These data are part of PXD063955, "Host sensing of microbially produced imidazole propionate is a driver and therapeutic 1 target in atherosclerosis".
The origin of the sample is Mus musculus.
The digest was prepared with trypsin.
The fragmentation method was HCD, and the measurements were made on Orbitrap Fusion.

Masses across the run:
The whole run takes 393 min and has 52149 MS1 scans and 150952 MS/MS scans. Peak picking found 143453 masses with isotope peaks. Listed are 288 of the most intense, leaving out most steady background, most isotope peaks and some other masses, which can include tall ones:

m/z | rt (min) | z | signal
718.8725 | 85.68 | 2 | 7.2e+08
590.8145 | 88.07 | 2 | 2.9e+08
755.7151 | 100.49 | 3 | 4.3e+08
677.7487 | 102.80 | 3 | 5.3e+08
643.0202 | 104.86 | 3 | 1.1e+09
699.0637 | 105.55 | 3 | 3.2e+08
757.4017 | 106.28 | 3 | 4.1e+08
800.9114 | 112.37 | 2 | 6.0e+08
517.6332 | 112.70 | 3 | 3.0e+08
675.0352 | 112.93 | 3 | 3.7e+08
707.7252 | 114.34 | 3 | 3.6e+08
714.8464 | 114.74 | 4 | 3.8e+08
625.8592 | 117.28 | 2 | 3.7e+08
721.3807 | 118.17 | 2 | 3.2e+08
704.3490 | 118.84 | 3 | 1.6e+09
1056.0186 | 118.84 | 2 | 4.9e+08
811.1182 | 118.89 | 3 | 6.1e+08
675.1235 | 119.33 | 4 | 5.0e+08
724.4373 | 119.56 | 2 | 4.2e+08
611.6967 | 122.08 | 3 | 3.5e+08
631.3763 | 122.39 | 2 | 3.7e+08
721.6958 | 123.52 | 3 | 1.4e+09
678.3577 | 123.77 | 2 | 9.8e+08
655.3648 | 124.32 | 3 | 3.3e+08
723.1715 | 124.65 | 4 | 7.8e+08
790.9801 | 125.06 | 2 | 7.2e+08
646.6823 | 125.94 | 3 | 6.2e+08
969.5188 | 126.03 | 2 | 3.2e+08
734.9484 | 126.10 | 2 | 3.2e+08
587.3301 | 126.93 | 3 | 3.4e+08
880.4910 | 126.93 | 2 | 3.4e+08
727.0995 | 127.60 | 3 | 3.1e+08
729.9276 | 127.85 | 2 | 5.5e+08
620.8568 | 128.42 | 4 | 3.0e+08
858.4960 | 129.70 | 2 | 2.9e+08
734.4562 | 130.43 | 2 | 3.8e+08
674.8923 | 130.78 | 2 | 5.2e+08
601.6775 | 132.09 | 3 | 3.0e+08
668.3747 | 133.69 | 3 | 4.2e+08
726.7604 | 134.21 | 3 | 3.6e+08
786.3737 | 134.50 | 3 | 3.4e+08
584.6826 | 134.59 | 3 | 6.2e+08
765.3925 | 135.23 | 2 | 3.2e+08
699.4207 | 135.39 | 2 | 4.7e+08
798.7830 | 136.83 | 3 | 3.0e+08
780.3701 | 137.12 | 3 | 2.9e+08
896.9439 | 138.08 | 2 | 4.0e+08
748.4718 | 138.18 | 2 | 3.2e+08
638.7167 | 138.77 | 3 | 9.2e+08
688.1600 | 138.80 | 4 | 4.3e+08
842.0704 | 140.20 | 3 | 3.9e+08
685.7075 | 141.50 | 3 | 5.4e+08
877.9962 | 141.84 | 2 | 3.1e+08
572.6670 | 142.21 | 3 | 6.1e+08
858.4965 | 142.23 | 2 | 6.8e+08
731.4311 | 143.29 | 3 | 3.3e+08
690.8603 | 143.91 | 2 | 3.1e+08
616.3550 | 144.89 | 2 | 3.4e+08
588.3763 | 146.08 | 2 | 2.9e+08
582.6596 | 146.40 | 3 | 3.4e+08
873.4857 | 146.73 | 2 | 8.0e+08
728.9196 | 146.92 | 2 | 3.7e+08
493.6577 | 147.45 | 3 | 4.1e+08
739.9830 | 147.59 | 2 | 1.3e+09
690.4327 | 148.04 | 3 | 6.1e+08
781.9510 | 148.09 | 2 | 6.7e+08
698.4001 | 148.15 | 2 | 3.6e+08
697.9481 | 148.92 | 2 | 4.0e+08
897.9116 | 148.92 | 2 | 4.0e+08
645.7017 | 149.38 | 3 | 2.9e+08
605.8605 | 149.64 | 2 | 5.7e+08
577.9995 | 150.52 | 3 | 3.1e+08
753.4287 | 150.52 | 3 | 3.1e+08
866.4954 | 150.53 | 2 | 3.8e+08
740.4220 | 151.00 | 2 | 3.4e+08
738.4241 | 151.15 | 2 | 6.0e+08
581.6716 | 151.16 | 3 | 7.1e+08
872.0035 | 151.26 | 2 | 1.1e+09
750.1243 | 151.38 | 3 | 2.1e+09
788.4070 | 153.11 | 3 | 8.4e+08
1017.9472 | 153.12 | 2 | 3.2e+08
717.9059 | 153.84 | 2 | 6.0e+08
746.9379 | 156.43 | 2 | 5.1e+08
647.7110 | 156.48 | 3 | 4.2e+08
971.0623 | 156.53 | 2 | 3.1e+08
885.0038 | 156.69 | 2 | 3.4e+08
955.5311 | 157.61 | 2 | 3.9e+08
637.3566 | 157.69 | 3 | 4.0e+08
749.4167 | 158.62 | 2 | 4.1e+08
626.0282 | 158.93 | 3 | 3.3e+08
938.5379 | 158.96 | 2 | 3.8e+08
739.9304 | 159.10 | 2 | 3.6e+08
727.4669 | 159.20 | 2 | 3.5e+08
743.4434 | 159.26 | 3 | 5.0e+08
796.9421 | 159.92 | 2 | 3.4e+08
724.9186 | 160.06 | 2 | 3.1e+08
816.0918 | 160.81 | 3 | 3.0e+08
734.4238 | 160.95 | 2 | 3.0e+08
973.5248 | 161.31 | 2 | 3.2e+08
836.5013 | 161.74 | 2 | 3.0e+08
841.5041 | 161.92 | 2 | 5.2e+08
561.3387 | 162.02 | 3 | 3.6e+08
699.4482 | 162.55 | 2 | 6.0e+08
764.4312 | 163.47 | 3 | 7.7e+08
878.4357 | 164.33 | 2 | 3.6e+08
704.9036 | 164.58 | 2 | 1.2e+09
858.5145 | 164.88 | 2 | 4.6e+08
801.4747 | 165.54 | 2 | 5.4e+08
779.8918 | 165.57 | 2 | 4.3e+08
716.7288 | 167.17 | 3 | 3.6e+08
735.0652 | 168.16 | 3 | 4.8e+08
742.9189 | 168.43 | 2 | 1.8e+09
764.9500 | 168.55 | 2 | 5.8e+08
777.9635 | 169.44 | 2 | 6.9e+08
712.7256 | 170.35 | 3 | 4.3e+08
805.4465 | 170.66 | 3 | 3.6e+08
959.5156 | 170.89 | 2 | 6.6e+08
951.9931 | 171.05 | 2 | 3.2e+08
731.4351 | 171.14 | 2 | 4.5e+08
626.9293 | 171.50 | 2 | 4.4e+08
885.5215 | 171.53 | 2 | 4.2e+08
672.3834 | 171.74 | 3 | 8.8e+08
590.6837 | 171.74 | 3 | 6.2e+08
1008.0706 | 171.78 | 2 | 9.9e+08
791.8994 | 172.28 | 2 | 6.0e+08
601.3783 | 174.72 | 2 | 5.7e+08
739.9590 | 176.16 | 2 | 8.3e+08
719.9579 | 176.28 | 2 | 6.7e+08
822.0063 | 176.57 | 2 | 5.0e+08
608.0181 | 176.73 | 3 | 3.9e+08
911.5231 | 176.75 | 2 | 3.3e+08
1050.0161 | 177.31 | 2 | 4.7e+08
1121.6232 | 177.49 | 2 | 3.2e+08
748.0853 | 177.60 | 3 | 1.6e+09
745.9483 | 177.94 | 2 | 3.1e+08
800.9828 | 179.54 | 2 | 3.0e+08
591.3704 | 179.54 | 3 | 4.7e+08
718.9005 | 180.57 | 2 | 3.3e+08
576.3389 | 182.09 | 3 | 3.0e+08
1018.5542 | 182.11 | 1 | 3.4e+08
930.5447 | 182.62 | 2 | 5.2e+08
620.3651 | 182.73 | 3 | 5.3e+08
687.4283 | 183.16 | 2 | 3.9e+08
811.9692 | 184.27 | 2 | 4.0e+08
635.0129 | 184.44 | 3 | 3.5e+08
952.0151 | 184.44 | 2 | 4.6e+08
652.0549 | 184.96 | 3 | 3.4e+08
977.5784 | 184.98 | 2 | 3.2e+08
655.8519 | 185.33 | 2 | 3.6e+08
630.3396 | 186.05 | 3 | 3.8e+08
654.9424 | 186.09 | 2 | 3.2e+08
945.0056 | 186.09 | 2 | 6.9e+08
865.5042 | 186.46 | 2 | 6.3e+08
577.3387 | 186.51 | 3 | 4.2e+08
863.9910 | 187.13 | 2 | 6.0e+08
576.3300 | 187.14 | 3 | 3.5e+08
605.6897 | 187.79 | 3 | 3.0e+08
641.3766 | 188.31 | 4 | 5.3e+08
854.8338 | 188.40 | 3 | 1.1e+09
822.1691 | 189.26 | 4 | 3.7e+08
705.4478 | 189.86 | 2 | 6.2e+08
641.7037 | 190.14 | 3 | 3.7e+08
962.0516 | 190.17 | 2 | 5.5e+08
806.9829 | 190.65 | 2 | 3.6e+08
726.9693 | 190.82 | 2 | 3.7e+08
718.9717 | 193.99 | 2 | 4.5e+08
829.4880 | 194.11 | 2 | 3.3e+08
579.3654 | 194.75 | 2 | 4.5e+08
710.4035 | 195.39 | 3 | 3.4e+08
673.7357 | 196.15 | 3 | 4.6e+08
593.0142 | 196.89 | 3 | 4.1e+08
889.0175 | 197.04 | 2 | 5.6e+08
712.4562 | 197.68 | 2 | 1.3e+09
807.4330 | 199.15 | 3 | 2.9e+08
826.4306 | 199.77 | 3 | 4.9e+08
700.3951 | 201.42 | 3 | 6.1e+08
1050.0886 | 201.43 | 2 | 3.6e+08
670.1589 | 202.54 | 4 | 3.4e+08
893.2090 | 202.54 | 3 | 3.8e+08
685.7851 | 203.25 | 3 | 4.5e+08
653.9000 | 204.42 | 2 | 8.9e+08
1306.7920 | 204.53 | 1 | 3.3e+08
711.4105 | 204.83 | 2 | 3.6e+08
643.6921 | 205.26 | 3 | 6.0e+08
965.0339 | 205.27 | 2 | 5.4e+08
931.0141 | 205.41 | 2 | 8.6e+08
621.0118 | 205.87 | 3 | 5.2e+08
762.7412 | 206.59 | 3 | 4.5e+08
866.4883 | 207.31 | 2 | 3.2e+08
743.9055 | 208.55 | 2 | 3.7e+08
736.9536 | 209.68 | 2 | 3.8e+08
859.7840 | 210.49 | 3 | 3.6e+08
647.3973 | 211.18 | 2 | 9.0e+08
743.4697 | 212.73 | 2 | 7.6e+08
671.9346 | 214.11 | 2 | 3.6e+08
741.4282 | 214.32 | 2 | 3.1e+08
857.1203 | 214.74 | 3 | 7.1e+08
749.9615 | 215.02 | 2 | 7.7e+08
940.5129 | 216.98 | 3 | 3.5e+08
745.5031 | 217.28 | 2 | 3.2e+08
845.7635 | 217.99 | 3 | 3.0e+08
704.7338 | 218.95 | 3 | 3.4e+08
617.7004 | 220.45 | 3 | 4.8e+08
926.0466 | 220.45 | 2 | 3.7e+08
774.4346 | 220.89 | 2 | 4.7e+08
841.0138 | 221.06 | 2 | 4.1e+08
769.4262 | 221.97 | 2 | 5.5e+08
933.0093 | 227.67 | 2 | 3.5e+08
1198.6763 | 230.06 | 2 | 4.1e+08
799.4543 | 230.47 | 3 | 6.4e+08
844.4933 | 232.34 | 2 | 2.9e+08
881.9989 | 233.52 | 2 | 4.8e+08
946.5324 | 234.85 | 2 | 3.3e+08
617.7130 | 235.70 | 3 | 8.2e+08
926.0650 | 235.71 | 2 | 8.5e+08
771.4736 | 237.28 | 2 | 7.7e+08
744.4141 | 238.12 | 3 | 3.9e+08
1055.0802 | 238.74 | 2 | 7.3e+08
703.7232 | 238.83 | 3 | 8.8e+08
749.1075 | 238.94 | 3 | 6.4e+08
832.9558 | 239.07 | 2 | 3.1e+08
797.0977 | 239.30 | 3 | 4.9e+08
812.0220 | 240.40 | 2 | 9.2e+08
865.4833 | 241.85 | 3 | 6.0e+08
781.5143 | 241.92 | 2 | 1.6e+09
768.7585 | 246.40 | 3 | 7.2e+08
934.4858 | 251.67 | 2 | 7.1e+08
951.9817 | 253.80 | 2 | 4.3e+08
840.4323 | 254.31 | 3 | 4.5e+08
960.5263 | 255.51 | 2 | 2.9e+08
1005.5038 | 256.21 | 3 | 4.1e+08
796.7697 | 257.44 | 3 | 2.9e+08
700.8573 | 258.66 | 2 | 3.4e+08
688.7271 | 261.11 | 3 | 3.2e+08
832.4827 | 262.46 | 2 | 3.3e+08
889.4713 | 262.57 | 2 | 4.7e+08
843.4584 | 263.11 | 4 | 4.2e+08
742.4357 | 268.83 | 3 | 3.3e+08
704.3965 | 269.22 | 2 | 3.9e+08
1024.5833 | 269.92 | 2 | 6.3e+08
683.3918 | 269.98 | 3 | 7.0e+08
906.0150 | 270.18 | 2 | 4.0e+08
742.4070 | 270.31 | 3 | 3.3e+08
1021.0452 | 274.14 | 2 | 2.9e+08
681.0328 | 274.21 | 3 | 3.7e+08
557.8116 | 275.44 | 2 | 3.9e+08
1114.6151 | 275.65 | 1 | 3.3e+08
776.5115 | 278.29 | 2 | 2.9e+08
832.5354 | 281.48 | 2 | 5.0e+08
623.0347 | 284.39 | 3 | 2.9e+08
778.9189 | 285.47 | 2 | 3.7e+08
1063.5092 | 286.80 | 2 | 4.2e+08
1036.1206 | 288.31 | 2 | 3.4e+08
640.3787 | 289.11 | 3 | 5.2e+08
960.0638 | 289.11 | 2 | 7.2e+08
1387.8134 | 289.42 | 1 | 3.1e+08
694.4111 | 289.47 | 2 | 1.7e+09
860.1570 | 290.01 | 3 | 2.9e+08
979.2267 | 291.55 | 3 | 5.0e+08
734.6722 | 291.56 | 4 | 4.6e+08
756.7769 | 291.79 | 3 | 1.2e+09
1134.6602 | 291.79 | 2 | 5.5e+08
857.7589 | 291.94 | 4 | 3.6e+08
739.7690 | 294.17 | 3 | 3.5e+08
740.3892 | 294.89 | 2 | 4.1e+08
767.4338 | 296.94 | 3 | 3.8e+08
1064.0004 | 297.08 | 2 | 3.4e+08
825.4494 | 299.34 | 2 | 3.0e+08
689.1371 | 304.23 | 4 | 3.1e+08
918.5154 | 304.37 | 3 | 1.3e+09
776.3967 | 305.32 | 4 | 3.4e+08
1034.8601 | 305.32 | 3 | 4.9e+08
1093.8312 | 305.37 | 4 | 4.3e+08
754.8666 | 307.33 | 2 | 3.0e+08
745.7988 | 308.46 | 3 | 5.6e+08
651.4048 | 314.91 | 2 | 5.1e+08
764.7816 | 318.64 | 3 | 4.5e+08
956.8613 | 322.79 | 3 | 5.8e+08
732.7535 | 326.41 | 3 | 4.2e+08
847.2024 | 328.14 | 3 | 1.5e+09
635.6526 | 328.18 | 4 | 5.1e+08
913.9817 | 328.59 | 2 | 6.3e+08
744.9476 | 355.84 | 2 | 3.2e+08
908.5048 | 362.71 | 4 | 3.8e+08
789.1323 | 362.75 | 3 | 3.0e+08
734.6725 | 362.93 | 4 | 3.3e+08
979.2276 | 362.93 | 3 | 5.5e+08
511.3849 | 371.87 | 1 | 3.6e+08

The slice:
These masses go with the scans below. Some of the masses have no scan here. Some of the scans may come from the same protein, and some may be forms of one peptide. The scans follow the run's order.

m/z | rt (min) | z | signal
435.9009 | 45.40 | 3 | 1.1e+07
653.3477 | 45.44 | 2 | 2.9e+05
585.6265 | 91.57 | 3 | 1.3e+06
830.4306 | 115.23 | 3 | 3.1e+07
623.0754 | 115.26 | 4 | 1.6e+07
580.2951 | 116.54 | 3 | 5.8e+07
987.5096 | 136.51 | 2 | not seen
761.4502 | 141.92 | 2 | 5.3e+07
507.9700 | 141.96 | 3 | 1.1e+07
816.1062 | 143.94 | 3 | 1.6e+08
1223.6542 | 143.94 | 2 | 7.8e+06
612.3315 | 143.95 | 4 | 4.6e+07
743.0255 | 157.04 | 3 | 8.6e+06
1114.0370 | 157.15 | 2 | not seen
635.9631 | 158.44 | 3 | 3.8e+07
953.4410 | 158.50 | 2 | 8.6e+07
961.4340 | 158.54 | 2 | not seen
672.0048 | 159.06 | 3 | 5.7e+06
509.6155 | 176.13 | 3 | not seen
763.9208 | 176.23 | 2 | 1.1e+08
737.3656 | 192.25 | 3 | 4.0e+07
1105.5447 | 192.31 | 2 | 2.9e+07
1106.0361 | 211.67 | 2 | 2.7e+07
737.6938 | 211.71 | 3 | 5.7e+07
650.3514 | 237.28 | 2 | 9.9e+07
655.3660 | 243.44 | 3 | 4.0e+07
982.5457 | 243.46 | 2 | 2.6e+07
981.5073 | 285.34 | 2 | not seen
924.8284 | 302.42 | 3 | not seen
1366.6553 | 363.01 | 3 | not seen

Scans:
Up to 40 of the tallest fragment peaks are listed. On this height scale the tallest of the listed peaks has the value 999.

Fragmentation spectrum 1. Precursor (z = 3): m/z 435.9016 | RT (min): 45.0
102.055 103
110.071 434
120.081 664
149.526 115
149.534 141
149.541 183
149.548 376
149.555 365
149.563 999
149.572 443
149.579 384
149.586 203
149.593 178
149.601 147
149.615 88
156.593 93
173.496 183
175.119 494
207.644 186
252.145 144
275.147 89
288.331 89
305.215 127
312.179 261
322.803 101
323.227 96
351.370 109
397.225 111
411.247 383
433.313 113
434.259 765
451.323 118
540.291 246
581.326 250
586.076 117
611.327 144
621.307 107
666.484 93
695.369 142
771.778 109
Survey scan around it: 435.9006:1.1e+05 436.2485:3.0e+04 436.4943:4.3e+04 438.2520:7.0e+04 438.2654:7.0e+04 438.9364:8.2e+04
Peak labels:
mz,ion
175.12,y1
312.18,y2
156.59,y2²⁺
411.25,y3
540.29,y4
611.33,y5
434.26,b1
581.33,b2
695.37,b3
102.06,immonium E
110.07,immonium H
120.08,immonium F
305.22,whole tag
Peptide call: [+304.2071]-EFNAEVHR (99%)
From: Large ribosomal subunit protein uL18 (Rpl5, P47962)

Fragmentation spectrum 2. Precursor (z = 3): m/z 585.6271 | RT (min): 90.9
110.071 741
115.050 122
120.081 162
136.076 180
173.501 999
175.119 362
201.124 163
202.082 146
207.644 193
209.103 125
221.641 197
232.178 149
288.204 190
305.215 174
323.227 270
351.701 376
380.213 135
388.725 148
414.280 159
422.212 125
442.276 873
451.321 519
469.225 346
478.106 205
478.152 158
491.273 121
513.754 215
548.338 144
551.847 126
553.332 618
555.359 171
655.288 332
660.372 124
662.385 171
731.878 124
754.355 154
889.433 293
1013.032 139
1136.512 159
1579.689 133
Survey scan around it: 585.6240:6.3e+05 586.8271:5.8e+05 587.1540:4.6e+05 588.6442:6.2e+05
Peak labels:
mz,ion
175.12,y1
469.23,y3
655.29,y5
754.36,y6
442.28,b1
221.64,b1²⁺
555.36,b2
351.70,b3²⁺
380.21,b4²⁺
1136.51,y10-CH4SO
414.28,a1
110.07,immonium H
136.08,immonium Y
305.22,whole tag
Peptide call: [+304.2071]-HIM[+15.9949]GQNVADYMR (99%)
From: Large ribosomal subunit protein uL18 (Rpl5, P47962)

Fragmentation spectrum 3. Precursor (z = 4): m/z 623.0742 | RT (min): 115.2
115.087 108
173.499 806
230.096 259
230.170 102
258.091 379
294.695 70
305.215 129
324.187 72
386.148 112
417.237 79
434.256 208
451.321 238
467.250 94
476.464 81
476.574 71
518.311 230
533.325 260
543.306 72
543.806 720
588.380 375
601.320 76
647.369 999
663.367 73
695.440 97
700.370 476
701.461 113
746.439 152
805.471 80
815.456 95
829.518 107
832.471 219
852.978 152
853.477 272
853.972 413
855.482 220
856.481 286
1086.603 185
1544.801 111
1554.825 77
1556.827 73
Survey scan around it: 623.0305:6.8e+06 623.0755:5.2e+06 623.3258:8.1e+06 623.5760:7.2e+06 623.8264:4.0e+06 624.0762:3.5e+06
Peak labels:
mz,ion
451.32,y1
588.38,y2
294.70,y2²⁺
701.46,y3
829.52,y4
1086.60,y6
543.81,y6²⁺
601.32,y7²⁺
700.37,y9²⁺
467.25,y9³⁺
434.26,b1
533.33,b2
647.37,b3
746.44,b4
815.46,b5-H2O
230.10,int PC[+57.0215]-CO
258.09,int PC[+57.0215]
386.15,int PC[+57.0215]Q
305.22,whole tag
Peptide call: [+304.2071]-EVNVSPC[+57.0215]PTDPC[+57.0215]QLHK[+304.2071] (99%)
From: NPC intracellular cholesterol transporter 2 (Npc2, Q9Z0J0)

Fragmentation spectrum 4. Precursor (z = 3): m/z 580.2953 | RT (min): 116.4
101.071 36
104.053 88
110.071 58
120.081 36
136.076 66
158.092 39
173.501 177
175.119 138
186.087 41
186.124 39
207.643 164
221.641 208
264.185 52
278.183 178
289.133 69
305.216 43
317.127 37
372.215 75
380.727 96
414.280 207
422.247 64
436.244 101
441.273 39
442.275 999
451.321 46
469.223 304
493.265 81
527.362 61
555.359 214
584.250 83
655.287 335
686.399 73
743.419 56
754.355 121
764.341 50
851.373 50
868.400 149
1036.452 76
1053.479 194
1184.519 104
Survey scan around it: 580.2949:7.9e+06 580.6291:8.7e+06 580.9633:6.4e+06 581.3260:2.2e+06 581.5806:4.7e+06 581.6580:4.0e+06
Compared with scan 2, this peptide measures about 16.00 Da lighter. Shared peaks include scan 2's b1, b1²⁺, b2, y1, y3, y5 and y6. Shifted by that mass, divided by the ion's charge: that scan's b4²⁺ to 372.22.
Peak labels:
mz,ion
175.12,y1
469.22,y3
584.25,y4
655.29,y5
754.36,y6
868.40,y7
1053.48,y9
1184.52,y10
442.28,b1
221.64,b1²⁺
555.36,b2
278.18,b2²⁺
686.40,b3
743.42,b4
372.22,b4²⁺
436.24,b5²⁺
493.27,b6²⁺
158.09,y1-NH3
289.13,y2-NH3
851.37,y7-NH3
1036.45,y9-NH3
414.28,a1
527.36,a2
186.09,int GQ
317.13,int MGQ
101.07,immonium Q
104.05,immonium M
110.07,immonium H
136.08,immonium Y
305.22,whole tag
Peptide call: [+304.2071]-HIMGQNVADYMR (99%)
From: Large ribosomal subunit protein uL18 (Rpl5, P47962)

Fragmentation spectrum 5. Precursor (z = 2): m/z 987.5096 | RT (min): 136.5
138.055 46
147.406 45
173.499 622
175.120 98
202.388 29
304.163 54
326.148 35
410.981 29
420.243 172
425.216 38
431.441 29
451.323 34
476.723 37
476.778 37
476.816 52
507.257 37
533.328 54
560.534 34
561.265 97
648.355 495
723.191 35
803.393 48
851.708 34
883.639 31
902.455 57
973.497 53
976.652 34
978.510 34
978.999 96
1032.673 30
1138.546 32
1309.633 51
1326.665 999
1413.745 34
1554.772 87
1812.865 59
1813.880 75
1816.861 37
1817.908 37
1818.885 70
Peak labels:
mz,ion
175.12,y1
304.16,y2
561.27,y4
803.39,y6
902.46,y7
1326.67,y11
1554.77,y13
420.24,b1
533.33,b2
648.36,b3
973.50,b6
1309.63,y11-NH3
978.51,precursor-H2O²⁺
979.00,precursor-NH3²⁺
326.15,int PNN
425.22,int PNNV
Peptide call: [+304.2071]-DLDPNNVVIEQEER (99%)
From: Zinc finger CCHC domain-containing protein 17 (Zcchc17, Q9ESX4)

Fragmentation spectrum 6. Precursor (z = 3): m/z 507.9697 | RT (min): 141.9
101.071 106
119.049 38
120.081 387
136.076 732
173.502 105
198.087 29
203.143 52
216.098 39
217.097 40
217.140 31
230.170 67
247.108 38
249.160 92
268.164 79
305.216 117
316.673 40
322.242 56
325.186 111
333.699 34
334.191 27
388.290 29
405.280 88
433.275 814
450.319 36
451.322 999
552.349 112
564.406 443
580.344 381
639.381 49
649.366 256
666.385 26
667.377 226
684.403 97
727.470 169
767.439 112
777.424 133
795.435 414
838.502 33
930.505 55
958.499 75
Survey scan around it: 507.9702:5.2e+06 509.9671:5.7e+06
Peak labels:
mz,ion
451.32,y1
564.41,y2
727.47,y3
433.28,b1
580.34,b2
667.38,b3
795.44,b4
958.50,b5
838.50,y4-NH3
649.37,b3-H2O
777.42,b4-H2O
405.28,a1
552.35,a2
639.38,a3
767.44,a4
930.51,a5
198.09,int SQ-H2O
216.10,int SQ
101.07,immonium Q
120.08,immonium F
136.08,immonium Y
305.22,whole tag
Peptide call: [+304.2071]-QFSQYIK[+304.2071] (99%)
From: Large ribosomal subunit protein uL18 (Rpl5, P47962)

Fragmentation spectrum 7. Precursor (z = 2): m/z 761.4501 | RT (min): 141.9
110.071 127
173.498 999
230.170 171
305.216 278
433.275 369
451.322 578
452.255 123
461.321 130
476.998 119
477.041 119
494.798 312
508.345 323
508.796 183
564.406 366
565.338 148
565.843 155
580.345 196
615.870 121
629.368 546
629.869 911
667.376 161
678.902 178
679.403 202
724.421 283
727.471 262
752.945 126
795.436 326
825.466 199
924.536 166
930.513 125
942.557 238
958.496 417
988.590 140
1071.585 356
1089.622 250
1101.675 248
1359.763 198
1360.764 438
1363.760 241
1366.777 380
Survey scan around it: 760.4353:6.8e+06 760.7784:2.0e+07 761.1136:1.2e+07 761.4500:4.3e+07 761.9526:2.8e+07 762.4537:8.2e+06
Same neutral mass as scan 6, in a different charge state and at about the same time. The peaks in common include scan 6's b1, b2, b3, b4, b5, y1, y2 and y3.
Peak labels:
mz,ion
451.32,y1
564.41,y2
727.47,y3
942.56,y5
1089.62,y6
433.28,b1
580.35,b2
667.38,b3
795.44,b4
958.50,b5
1071.59,b6
752.95,precursor-NH3²⁺
305.22,whole tag
Peptide call: [+304.2071]-QFSQYIK[+304.2071] (99%)
From: Large ribosomal subunit protein uL18 (Rpl5, P47962)

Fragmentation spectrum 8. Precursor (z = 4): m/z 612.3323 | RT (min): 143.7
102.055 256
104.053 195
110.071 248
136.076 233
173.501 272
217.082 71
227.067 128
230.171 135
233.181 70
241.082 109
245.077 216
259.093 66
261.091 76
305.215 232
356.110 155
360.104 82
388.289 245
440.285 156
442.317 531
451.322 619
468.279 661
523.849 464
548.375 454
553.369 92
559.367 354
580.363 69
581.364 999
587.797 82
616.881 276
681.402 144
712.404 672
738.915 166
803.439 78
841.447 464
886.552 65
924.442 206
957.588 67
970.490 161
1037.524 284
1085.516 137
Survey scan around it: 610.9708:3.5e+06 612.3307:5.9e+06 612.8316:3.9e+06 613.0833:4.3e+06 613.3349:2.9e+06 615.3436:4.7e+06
Peak labels:
mz,ion
451.32,y1
442.32,y2²⁺
523.85,y3²⁺
559.37,y4²⁺
616.88,y5²⁺
681.40,y6²⁺
738.92,y7²⁺
803.44,y8²⁺
468.28,b1
581.36,b2
712.40,b3
841.45,b4
970.49,b5
1085.52,b6
440.29,a1
553.37,a2
217.08,int ED-CO
227.07,int ED-H2O
241.08,int EE-H2O
245.08,int ED
259.09,int EE
261.09,int ME
360.10,int DED
102.06,immonium E
104.05,immonium M
136.08,immonium Y
305.22,whole tag
Peptide call: [+304.2071]-YLMEEDEDAYK[+304.2071]K[+304.2071] (99%)
From: Large ribosomal subunit protein uL18 (Rpl5, P47962)

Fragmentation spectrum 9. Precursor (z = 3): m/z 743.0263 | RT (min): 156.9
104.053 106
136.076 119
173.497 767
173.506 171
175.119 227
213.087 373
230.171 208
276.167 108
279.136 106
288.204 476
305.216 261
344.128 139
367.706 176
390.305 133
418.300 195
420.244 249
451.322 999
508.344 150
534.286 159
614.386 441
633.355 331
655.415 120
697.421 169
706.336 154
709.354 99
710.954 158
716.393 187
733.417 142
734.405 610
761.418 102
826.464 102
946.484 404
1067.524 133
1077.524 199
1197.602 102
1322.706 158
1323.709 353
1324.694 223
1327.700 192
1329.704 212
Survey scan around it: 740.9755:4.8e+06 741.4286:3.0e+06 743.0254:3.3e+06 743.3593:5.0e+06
Peak labels:
mz,ion
451.32,y1
614.39,y2
761.42,y3
420.24,b1
534.29,b2
633.36,b3
734.41,b4
946.48,b6
1077.52,b7
697.42,y3-CH4SO
826.46,y4-CH4SO
716.39,b4-H2O
213.09,int PD
344.13,int PDM
104.05,immonium M
136.08,immonium Y
305.22,whole tag
Peptide call: [+304.2071]-N[+0.9840]NVTPDMMEEM[+15.9949]YK[+304.2071] (95%)
From: Large ribosomal subunit protein uL18 (Rpl5, P47962)

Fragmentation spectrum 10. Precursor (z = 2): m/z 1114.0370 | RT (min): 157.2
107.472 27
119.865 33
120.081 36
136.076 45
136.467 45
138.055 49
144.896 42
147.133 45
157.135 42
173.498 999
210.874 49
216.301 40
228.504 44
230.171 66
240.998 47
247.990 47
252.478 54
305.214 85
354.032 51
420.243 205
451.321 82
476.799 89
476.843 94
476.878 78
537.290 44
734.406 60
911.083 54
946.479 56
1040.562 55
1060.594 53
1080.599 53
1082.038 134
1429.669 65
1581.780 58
Peak labels:
mz,ion
451.32,y1
420.24,b1
734.41,b4
946.48,b6
1429.67,y9-CH4SO
1082.04,precursor-CH4SO²⁺
136.08,immonium Y
305.21,whole tag
Peptide call: [+304.2071]-N[+0.9840]NVTPDMMEEM[+15.9949]YK[+304.2071] (20%) / [+304.2071]-N[+0.9840]NVTPDMM[+15.9949]EEMYK[+304.2071] (20%) / [+304.2071]-N[+0.9840]NVTPDM[+15.9949]MEEMYK[+304.2071] (20%)
From: Large ribosomal subunit protein uL18 (Rpl5, P47962), if the peptide is right

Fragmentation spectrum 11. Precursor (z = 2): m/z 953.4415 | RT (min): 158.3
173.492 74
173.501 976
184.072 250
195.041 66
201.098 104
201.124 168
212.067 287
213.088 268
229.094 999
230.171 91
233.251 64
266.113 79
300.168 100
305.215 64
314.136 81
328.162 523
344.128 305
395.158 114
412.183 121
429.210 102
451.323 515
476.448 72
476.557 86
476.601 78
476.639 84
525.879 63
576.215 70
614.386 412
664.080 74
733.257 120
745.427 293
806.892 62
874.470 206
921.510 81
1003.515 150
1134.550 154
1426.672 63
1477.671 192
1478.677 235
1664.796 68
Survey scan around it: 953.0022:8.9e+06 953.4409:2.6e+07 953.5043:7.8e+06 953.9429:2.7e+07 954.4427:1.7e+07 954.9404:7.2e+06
Peak labels:
mz,ion
451.32,y1
614.39,y2
745.43,y3
874.47,y4
1003.52,y5
1134.55,y6
1477.67,y9
229.09,b2
328.16,b3
429.21,b4
212.07,b2-NH3
412.18,b4-NH3
201.10,a2
300.17,a3
201.12,int VT
213.09,int PD
314.14,int TPD
344.13,int PDM
733.26,int PDMMEE
305.22,whole tag
1478.68,y9 isotope
Peptide call: NNVTPDMMEEMYK[+304.2071] (99%)
From: Large ribosomal subunit protein uL18 (Rpl5, P47962)

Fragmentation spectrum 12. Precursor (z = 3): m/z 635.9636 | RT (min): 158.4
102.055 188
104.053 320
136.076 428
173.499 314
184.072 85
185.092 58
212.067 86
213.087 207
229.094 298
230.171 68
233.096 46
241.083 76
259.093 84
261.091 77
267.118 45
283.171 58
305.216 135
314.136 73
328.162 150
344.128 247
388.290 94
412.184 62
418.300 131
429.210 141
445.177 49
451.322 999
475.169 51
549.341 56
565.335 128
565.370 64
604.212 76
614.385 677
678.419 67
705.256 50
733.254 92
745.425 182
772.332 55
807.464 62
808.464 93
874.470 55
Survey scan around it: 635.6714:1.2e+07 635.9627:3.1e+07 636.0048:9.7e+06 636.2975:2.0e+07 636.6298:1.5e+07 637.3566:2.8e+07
Same neutral mass as scan 11, in a different charge state and at about the same time. The peaks in common include that scan's b2, b3, b4, y1, y2, y3 and y4.
Peak labels:
mz,ion
451.32,y1
614.39,y2
745.43,y3
874.47,y4
229.09,b2
328.16,b3
429.21,b4
772.33,b7
212.07,b2-NH3
412.18,b4-NH3
185.09,int PD-CO
213.09,int PD
233.10,int ME-CO
241.08,int EE-H2O
259.09,int EE
261.09,int ME
314.14,int TPD
344.13,int PDM
445.18,int TPDM
475.17,int PDMM
604.21,int PDMME
733.25,int PDMMEE
102.06,immonium E
104.05,immonium M
136.08,immonium Y
305.22,whole tag
Peptide call: NNVTPDMMEEMYK[+304.2071] (99%)
From: Large ribosomal subunit protein uL18 (Rpl5, P47962)

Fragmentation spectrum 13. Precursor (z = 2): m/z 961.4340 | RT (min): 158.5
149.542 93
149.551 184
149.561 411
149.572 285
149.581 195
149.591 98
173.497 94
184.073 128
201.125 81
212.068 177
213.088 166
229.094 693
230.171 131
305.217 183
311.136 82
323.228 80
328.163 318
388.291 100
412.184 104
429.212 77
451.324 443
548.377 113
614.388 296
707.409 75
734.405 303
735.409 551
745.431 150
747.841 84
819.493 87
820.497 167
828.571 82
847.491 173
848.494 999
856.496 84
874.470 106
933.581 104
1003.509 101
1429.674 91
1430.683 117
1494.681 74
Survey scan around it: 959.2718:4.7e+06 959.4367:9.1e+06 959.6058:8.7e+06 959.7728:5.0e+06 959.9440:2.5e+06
Against scan 12, this peptide measures about 15.98 Da heavier. Shared peaks include scan 12's b2, b3, b4, y1, y2, y3 and y4.
Peak labels:
mz,ion
451.32,y1
614.39,y2
745.43,y3
874.47,y4
1003.51,y5
229.09,b2
328.16,b3
429.21,b4
1429.67,y9-CH4SO
212.07,b2-NH3
311.14,b3-NH3
412.18,b4-NH3
305.22,whole tag
1430.68,y9-CH4SO isotope
Peptide call: NNVTPDMM[+15.9949]EEMYK[+304.2071] (55%) / NNVTPDM[+15.9949]MEEMYK[+304.2071] (40%)
From: Large ribosomal subunit protein uL18 (Rpl5, P47962)

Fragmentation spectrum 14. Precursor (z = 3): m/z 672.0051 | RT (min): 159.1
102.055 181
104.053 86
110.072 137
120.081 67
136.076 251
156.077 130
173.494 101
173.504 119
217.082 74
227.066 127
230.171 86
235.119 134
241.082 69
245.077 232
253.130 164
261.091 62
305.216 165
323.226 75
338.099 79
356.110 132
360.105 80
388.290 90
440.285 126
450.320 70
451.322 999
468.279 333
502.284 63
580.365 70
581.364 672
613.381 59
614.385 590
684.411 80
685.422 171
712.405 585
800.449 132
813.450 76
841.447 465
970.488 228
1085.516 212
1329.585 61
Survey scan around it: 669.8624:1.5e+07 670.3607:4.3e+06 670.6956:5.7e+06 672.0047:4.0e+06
Relative to scan 8, this peptide measures about 432.31 Da lighter. The peaks in common include scan 8's b1, b2, b3, b4, b5, b6 and y1.
Peak labels:
mz,ion
451.32,y1
614.39,y2
685.42,y3
800.45,y4
468.28,b1
581.36,b2
712.41,b3
841.45,b4
970.49,b5
1085.52,b6
1329.59,b8
440.29,a1
684.41,a3
813.45,a4
217.08,int ED-CO
227.07,int ED-H2O
245.08,int ED
261.09,int ME
360.11,int DED
102.06,immonium E
104.05,immonium M
136.08,immonium Y
305.22,whole tag
Peptide call: [+304.2071]-YLMEEDEDAYK[+304.2071] (99%)
From: Large ribosomal subunit protein uL18 (Rpl5, P47962)

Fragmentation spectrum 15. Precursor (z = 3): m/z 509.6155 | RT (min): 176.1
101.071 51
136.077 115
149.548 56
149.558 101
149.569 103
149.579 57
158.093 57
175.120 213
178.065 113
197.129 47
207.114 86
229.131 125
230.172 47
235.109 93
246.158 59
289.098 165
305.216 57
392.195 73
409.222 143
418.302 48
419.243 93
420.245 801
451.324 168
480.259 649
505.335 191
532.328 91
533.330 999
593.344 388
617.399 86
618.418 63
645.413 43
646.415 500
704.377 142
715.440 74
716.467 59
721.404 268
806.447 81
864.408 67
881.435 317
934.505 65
Peak labels:
mz,ion
175.12,y1
246.16,y2
409.22,y3
480.26,y4
593.34,y5
721.40,y6
881.44,y7
420.25,b1
533.33,b2
646.42,b3
806.45,b4
934.51,b5
158.09,y1-NH3
229.13,y2-NH3
392.20,y3-NH3
704.38,y6-NH3
864.41,y7-NH3
505.34,a2
618.42,a3
207.11,int AY-CO
235.11,int AY
289.10,int C[+57.0215]Q
101.07,immonium Q
136.08,immonium Y
305.22,whole tag
Peptide call: [+304.2071]-DIIC[+57.0215]QIAYAR (99%)
From: Large ribosomal subunit protein uL18 (Rpl5, P47962)

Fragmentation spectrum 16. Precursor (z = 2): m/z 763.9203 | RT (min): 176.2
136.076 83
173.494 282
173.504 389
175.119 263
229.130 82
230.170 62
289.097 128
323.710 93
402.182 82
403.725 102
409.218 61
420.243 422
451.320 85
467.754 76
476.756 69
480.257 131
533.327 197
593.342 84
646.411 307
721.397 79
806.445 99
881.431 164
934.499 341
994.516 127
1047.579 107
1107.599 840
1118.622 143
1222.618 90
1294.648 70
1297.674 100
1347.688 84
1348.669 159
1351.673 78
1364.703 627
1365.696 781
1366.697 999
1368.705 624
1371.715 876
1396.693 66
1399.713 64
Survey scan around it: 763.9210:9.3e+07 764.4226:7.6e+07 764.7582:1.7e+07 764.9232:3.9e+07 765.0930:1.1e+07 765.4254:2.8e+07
The same neutral mass as scan 15, at another charge and at about the same time. Shared peaks include that scan's b4, b5, y1, y3, y4, y5, y6 and y7.
Peak labels:
mz,ion
175.12,y1
409.22,y3
480.26,y4
593.34,y5
721.40,y6
881.43,y7
994.52,y8
1107.60,y9
420.24,b1
533.33,b2
646.41,b3
806.45,b4
934.50,b5
1047.58,b6
1118.62,b7
229.13,y2-NH3
402.18,int IC[+57.0215]Q
136.08,immonium Y
Peptide call: [+304.2071]-DIIC[+57.0215]QIAYAR (99%)
From: Large ribosomal subunit protein uL18 (Rpl5, P47962)

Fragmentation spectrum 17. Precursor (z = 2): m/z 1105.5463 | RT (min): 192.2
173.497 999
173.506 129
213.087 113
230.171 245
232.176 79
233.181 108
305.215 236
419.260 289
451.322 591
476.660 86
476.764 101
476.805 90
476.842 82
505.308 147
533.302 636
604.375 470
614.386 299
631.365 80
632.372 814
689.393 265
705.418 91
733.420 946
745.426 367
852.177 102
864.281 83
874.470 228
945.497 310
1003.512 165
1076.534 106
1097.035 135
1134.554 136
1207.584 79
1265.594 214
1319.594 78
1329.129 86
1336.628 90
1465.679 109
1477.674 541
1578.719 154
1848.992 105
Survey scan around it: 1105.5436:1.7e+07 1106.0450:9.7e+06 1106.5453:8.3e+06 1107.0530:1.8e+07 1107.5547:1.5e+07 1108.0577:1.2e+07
Relative to scan 12, this peptide measures about 304.21 Da heavier. Recurring here: that scan's y1, y2, y3 and y4. Shifted by that mass: scan 12's b2 to 533.30, b3 to 632.37, b4 to 733.42, b7 to 1076.53.
Peak labels:
mz,ion
451.32,y1
614.39,y2
745.43,y3
874.47,y4
1003.51,y5
1134.55,y6
1265.59,y7
1477.67,y9
1578.72,y10
419.26,b1
533.30,b2
632.37,b3
733.42,b4
945.50,b6
1076.53,b7
1207.58,b8
1336.63,b9
1465.68,b10
1319.59,b9-NH3
505.31,a2
604.38,a3
1097.04,precursor-NH3²⁺
213.09,int PD
305.22,whole tag
Peptide call: [+304.2071]-NNVTPDMMEEMYK[+304.2071] (99%)
From: Large ribosomal subunit protein uL18 (Rpl5, P47962)

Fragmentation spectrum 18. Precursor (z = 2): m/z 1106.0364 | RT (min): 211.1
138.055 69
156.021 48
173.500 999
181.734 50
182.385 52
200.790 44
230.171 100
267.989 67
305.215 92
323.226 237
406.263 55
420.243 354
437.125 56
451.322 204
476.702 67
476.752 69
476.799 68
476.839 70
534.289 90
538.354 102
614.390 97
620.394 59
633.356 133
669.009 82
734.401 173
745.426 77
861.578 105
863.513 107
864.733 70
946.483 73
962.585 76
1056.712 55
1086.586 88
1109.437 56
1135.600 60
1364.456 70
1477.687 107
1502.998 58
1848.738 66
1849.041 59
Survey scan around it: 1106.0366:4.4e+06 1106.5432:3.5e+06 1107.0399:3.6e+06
Compared with scan 17, the neutral mass is about 0.98 Da heavier. Recurring here: scan 17's y1, y2, y3 and y9. Shifted by that mass: that scan's b1 to 420.24, b2 to 534.29, b3 to 633.36, b4 to 734.40, b6 to 946.48.
Peak labels:
mz,ion
451.32,y1
614.39,y2
745.43,y3
1477.69,y9
420.24,b1
534.29,b2
633.36,b3
734.40,b4
946.48,b6
305.22,whole tag
Peptide call: [+304.2071]-N[+0.9840]NVTPDMMEEMYK[+304.2071] (98%)
From: Large ribosomal subunit protein uL18 (Rpl5, P47962)

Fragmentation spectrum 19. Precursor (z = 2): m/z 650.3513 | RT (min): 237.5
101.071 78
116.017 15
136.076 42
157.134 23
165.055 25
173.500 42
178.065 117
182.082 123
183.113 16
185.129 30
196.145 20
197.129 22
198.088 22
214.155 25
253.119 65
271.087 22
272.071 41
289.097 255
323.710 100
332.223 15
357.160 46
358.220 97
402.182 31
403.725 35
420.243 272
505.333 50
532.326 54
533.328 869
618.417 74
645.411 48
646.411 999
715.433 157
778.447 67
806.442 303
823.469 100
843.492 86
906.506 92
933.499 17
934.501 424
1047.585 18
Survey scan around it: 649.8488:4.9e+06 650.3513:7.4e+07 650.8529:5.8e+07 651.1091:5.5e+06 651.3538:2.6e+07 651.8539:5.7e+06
Compared with scan 15, the neutral mass is about 227.14 Da lighter. Shared peaks include that scan's b1, b2, b3, b4 and b5. Shifted by that mass: that scan's y3 to 182.08 (y1 here), y4 to 253.12 (y2 here).
Peak labels:
mz,ion
182.08,y1
253.12,y2
420.24,b1
533.33,b2
646.41,b3
806.44,b4
934.50,b5
1047.59,b6
505.33,a2
618.42,a3
778.45,a4
906.51,a5
157.13,int IA-CO
185.13,int IA
289.10,int C[+57.0215]Q
402.18,int IC[+57.0215]Q
101.07,immonium Q
136.08,immonium Y
Peptide call: [+304.2071]-DIIC[+57.0215]QIAY (99%)
From: Large ribosomal subunit protein uL18 (Rpl5, P47962)

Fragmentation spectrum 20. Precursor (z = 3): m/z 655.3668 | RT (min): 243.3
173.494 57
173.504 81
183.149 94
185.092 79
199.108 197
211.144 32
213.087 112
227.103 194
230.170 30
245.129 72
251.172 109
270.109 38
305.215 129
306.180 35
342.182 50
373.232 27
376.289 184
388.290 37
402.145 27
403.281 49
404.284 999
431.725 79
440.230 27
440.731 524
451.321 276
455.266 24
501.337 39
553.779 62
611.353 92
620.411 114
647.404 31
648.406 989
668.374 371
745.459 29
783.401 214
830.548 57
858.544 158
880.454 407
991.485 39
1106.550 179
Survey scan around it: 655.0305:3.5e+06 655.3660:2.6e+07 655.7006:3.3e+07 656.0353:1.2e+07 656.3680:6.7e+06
Peak labels:
mz,ion
451.32,y1
611.35,y2
306.18,y2²⁺
668.37,y3
783.40,y4
880.45,y5
440.73,y5²⁺
1106.55,y7
553.78,y7²⁺
404.28,b1
501.34,b2
648.41,b3
745.46,b4
858.54,b5
431.73,y5-H2O²⁺
991.49,y6-H2O
376.29,a1
620.41,a3
830.55,a5
183.15,int PI-CO
185.09,int PD-CO
199.11,int PE-CO
211.14,int PI
213.09,int PD
227.10,int PE
245.13,int PF
270.11,int PDG
342.18,int PFP
455.27,int PFPI
305.22,whole tag
Peptide call: [+304.2071]-VPFPIPEPDGC[+57.0215]K[+304.2071] (99%)
From: NPC intracellular cholesterol transporter 2 (Npc2, Q9Z0J0)

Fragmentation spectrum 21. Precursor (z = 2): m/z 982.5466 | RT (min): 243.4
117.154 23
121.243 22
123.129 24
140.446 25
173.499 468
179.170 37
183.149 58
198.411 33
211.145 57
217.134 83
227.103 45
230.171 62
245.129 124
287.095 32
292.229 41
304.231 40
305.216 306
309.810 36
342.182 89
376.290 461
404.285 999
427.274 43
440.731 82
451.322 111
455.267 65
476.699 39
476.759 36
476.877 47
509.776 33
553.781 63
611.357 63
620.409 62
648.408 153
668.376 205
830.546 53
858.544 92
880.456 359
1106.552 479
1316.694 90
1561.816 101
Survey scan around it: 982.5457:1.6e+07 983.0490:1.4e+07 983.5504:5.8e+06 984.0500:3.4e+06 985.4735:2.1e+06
Same neutral mass as scan 20, in a different charge state and at about the same time. The peaks in common include scan 20's b3, b5, y1, y2, y3, y5, y7 and y7²⁺.
Peak labels:
mz,ion
451.32,y1
611.36,y2
668.38,y3
880.46,y5
1106.55,y7
553.78,y7²⁺
1316.69,y9
404.29,b1
648.41,b3
858.54,b5
376.29,a1
620.41,a3
830.55,a5
183.15,int PI-CO
211.15,int PI
217.13,int PF-CO
227.10,int PE
245.13,int PF
342.18,int PFP
455.27,int PFPI
305.22,whole tag
Peptide call: [+304.2071]-VPFPIPEPDGC[+57.0215]K[+304.2071] (99%)
From: NPC intracellular cholesterol transporter 2 (Npc2, Q9Z0J0)

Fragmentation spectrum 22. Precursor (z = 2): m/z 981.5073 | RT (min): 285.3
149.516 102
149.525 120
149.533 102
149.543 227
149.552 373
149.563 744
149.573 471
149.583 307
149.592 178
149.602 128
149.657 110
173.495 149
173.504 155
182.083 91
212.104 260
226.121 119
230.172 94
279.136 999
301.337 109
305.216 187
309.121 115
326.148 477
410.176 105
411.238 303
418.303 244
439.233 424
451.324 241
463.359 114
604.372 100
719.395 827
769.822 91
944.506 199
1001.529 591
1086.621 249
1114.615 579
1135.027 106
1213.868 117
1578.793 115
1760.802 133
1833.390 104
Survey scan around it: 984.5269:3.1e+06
Peak labels:
mz,ion
182.08,y1
279.14,y2
410.18,y3
418.30,b1
604.37,b3
719.40,b4
944.51,b6
1001.53,b7
1114.62,b8
1086.62,a8
326.15,int PNN
439.23,int IPNN
305.22,whole tag
Peptide call: [+304.2071]-IGEDPQGIPNNLMPY (99%)
From: UDP-glucose 4-epimerase (Gale, Q8R059)

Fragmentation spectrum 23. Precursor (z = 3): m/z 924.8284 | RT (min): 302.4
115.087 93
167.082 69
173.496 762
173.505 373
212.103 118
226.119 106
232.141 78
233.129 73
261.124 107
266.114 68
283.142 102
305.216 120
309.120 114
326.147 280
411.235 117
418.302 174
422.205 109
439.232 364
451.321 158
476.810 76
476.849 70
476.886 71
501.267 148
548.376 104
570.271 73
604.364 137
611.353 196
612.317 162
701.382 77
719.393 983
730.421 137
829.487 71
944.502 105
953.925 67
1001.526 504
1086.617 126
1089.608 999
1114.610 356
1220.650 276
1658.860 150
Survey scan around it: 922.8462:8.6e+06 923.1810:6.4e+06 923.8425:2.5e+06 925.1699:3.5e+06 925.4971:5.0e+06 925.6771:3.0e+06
Compared with scan 22, this peptide measures about 810.46 Da heavier. Recurring here: that scan's b1, b3, b4, b6, b7 and b8. Moved by the same mass: that scan's y2 to 1089.61 (y10 here), y3 to 1220.65 (y11 here).
Peak labels:
mz,ion
232.14,y2
730.42,y7
829.49,y8
1089.61,y10
1220.65,y11
1658.86,y15
418.30,b1
604.36,b3
719.39,b4
944.50,b6
1001.53,b7
1114.61,b8
701.38,b4-H2O
1086.62,a8
212.10,int PN
226.12,int PQ
233.13,int PY-CO
261.12,int PY
283.14,int PQG
326.15,int PNN
439.23,int IPNN
570.27,int PNNLM
305.22,whole tag
Peptide call: [+304.2071]-IGEDPQGIPNNLMPYVSQVAIGR (99%)
From: UDP-glucose 4-epimerase (Gale, Q8R059)

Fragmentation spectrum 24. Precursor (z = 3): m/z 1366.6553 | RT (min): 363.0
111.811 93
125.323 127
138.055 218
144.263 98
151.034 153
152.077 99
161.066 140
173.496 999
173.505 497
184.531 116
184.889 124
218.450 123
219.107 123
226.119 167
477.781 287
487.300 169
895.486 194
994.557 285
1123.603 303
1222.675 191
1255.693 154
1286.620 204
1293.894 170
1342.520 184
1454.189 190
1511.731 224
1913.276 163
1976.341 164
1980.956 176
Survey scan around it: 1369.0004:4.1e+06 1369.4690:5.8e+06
Peak labels:
mz,ion
487.30,y5
1286.62,y11
1511.73,y14
895.49,b5
994.56,b6
1123.60,b7
1222.68,b8
226.12,int PGA
Peptide call: [+304.2071]-IYEGQVEVN[+0.9840]GGEYNVESIDGQPGAFTC[+57.0215]YLDAGLAR selected as M+1 (35%) / [+304.2071]-IYEGQVEVNGGEYN[+0.9840]VESIDGQPGAFTC[+57.0215]YLDAGLAR selected as M+1 (10%) / [+304.2071]-IYEGQVEVNGGEYNVESIDGQPGAFTC[+57.0215]YLDAGLAR selected as M+2 (5%)
From: Large ribosomal subunit protein uL18 (Rpl5, P47962), if the peptide is right

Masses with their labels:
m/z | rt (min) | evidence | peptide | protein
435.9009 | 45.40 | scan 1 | [+304.2071]-EFNAEVHR | Rpl5
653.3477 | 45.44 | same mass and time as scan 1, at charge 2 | [+304.2071]-EFNAEVHR | Rpl5
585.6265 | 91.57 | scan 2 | [+304.2071]-HIM[+15.9949]GQNVADYMR | Rpl5
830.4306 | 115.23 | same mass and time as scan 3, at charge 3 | [+304.2071]-EVNVSPC[+57.0215]PTDPC[+57.0215]QLHK[+304.2071] | Npc2
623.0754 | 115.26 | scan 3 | [+304.2071]-EVNVSPC[+57.0215]PTDPC[+57.0215]QLHK[+304.2071] | Npc2
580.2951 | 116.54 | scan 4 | [+304.2071]-HIMGQNVADYMR | Rpl5
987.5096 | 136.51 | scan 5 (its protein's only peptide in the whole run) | [+304.2071]-DLDPNNVVIEQEER | Zcchc17 (rests on one peptide)
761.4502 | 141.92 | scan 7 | [+304.2071]-QFSQYIK[+304.2071] | Rpl5
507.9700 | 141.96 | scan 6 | [+304.2071]-QFSQYIK[+304.2071] | Rpl5
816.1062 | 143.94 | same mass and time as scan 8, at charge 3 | [+304.2071]-YLMEEDEDAYK[+304.2071]K[+304.2071] | Rpl5
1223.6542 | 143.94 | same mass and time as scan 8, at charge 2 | [+304.2071]-YLMEEDEDAYK[+304.2071]K[+304.2071] | Rpl5
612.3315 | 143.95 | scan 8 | [+304.2071]-YLMEEDEDAYK[+304.2071]K[+304.2071] | Rpl5
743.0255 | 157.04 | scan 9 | [+304.2071]-N[+0.9840]NVTPDMMEEM[+15.9949]YK[+304.2071] | Rpl5
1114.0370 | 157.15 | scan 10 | [+304.2071]-N[+0.9840]NVTPDMMEEM[+15.9949]YK[+304.2071] (only a guess) | Rpl5, if the peptide is right
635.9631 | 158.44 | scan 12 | NNVTPDMMEEMYK[+304.2071] | Rpl5
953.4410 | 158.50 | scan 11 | NNVTPDMMEEMYK[+304.2071] | Rpl5
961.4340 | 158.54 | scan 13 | NNVTPDMM[+15.9949]EEMYK[+304.2071] (site uncertain) | Rpl5
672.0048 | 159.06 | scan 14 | [+304.2071]-YLMEEDEDAYK[+304.2071] | Rpl5
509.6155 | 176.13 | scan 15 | [+304.2071]-DIIC[+57.0215]QIAYAR | Rpl5
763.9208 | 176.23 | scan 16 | [+304.2071]-DIIC[+57.0215]QIAYAR | Rpl5
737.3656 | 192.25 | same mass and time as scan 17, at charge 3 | [+304.2071]-NNVTPDMMEEMYK[+304.2071] | Rpl5
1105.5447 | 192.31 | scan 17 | [+304.2071]-NNVTPDMMEEMYK[+304.2071] | Rpl5
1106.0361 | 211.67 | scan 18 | [+304.2071]-N[+0.9840]NVTPDMMEEMYK[+304.2071] | Rpl5
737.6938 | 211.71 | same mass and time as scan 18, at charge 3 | [+304.2071]-N[+0.9840]NVTPDMMEEMYK[+304.2071] | Rpl5
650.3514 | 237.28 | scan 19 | [+304.2071]-DIIC[+57.0215]QIAY | Rpl5
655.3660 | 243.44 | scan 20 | [+304.2071]-VPFPIPEPDGC[+57.0215]K[+304.2071] | Npc2
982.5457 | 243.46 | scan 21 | [+304.2071]-VPFPIPEPDGC[+57.0215]K[+304.2071] | Npc2
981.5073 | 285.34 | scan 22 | [+304.2071]-IGEDPQGIPNNLMPY | Gale
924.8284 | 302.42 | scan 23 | [+304.2071]-IGEDPQGIPNNLMPYVSQVAIGR | Gale
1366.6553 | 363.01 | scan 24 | [+304.2071]-IYEGQVEVN[+0.9840]GGEYNVESIDGQPGAFTC[+57.0215]YLDAGLAR selected as M+1 (only a guess) | Rpl5, if the peptide is right

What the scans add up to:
- Scans 1, 2, 4, 6, 7, 8, 9, 11, 12, 13, 14, 15, 16, 17, 18 and 19: 8 peptides of Large ribosomal subunit protein uL18 (Rpl5, P47962). These scans cover residues 59-68, 189-196 and 198-241 of its 297 residues. Scans 10 and 24 may belong here too.
- Scans 3, 20 and 21: 2 peptides of NPC intracellular cholesterol transporter 2 (Npc2, Q9Z0J0). These scans cover residues 36-51 and 83-94 of its 149 residues.
- Scans 22 and 23: 2 peptides of UDP-glucose 4-epimerase (Gale, Q8R059). These scans cover residues 196-218 of its 347 residues.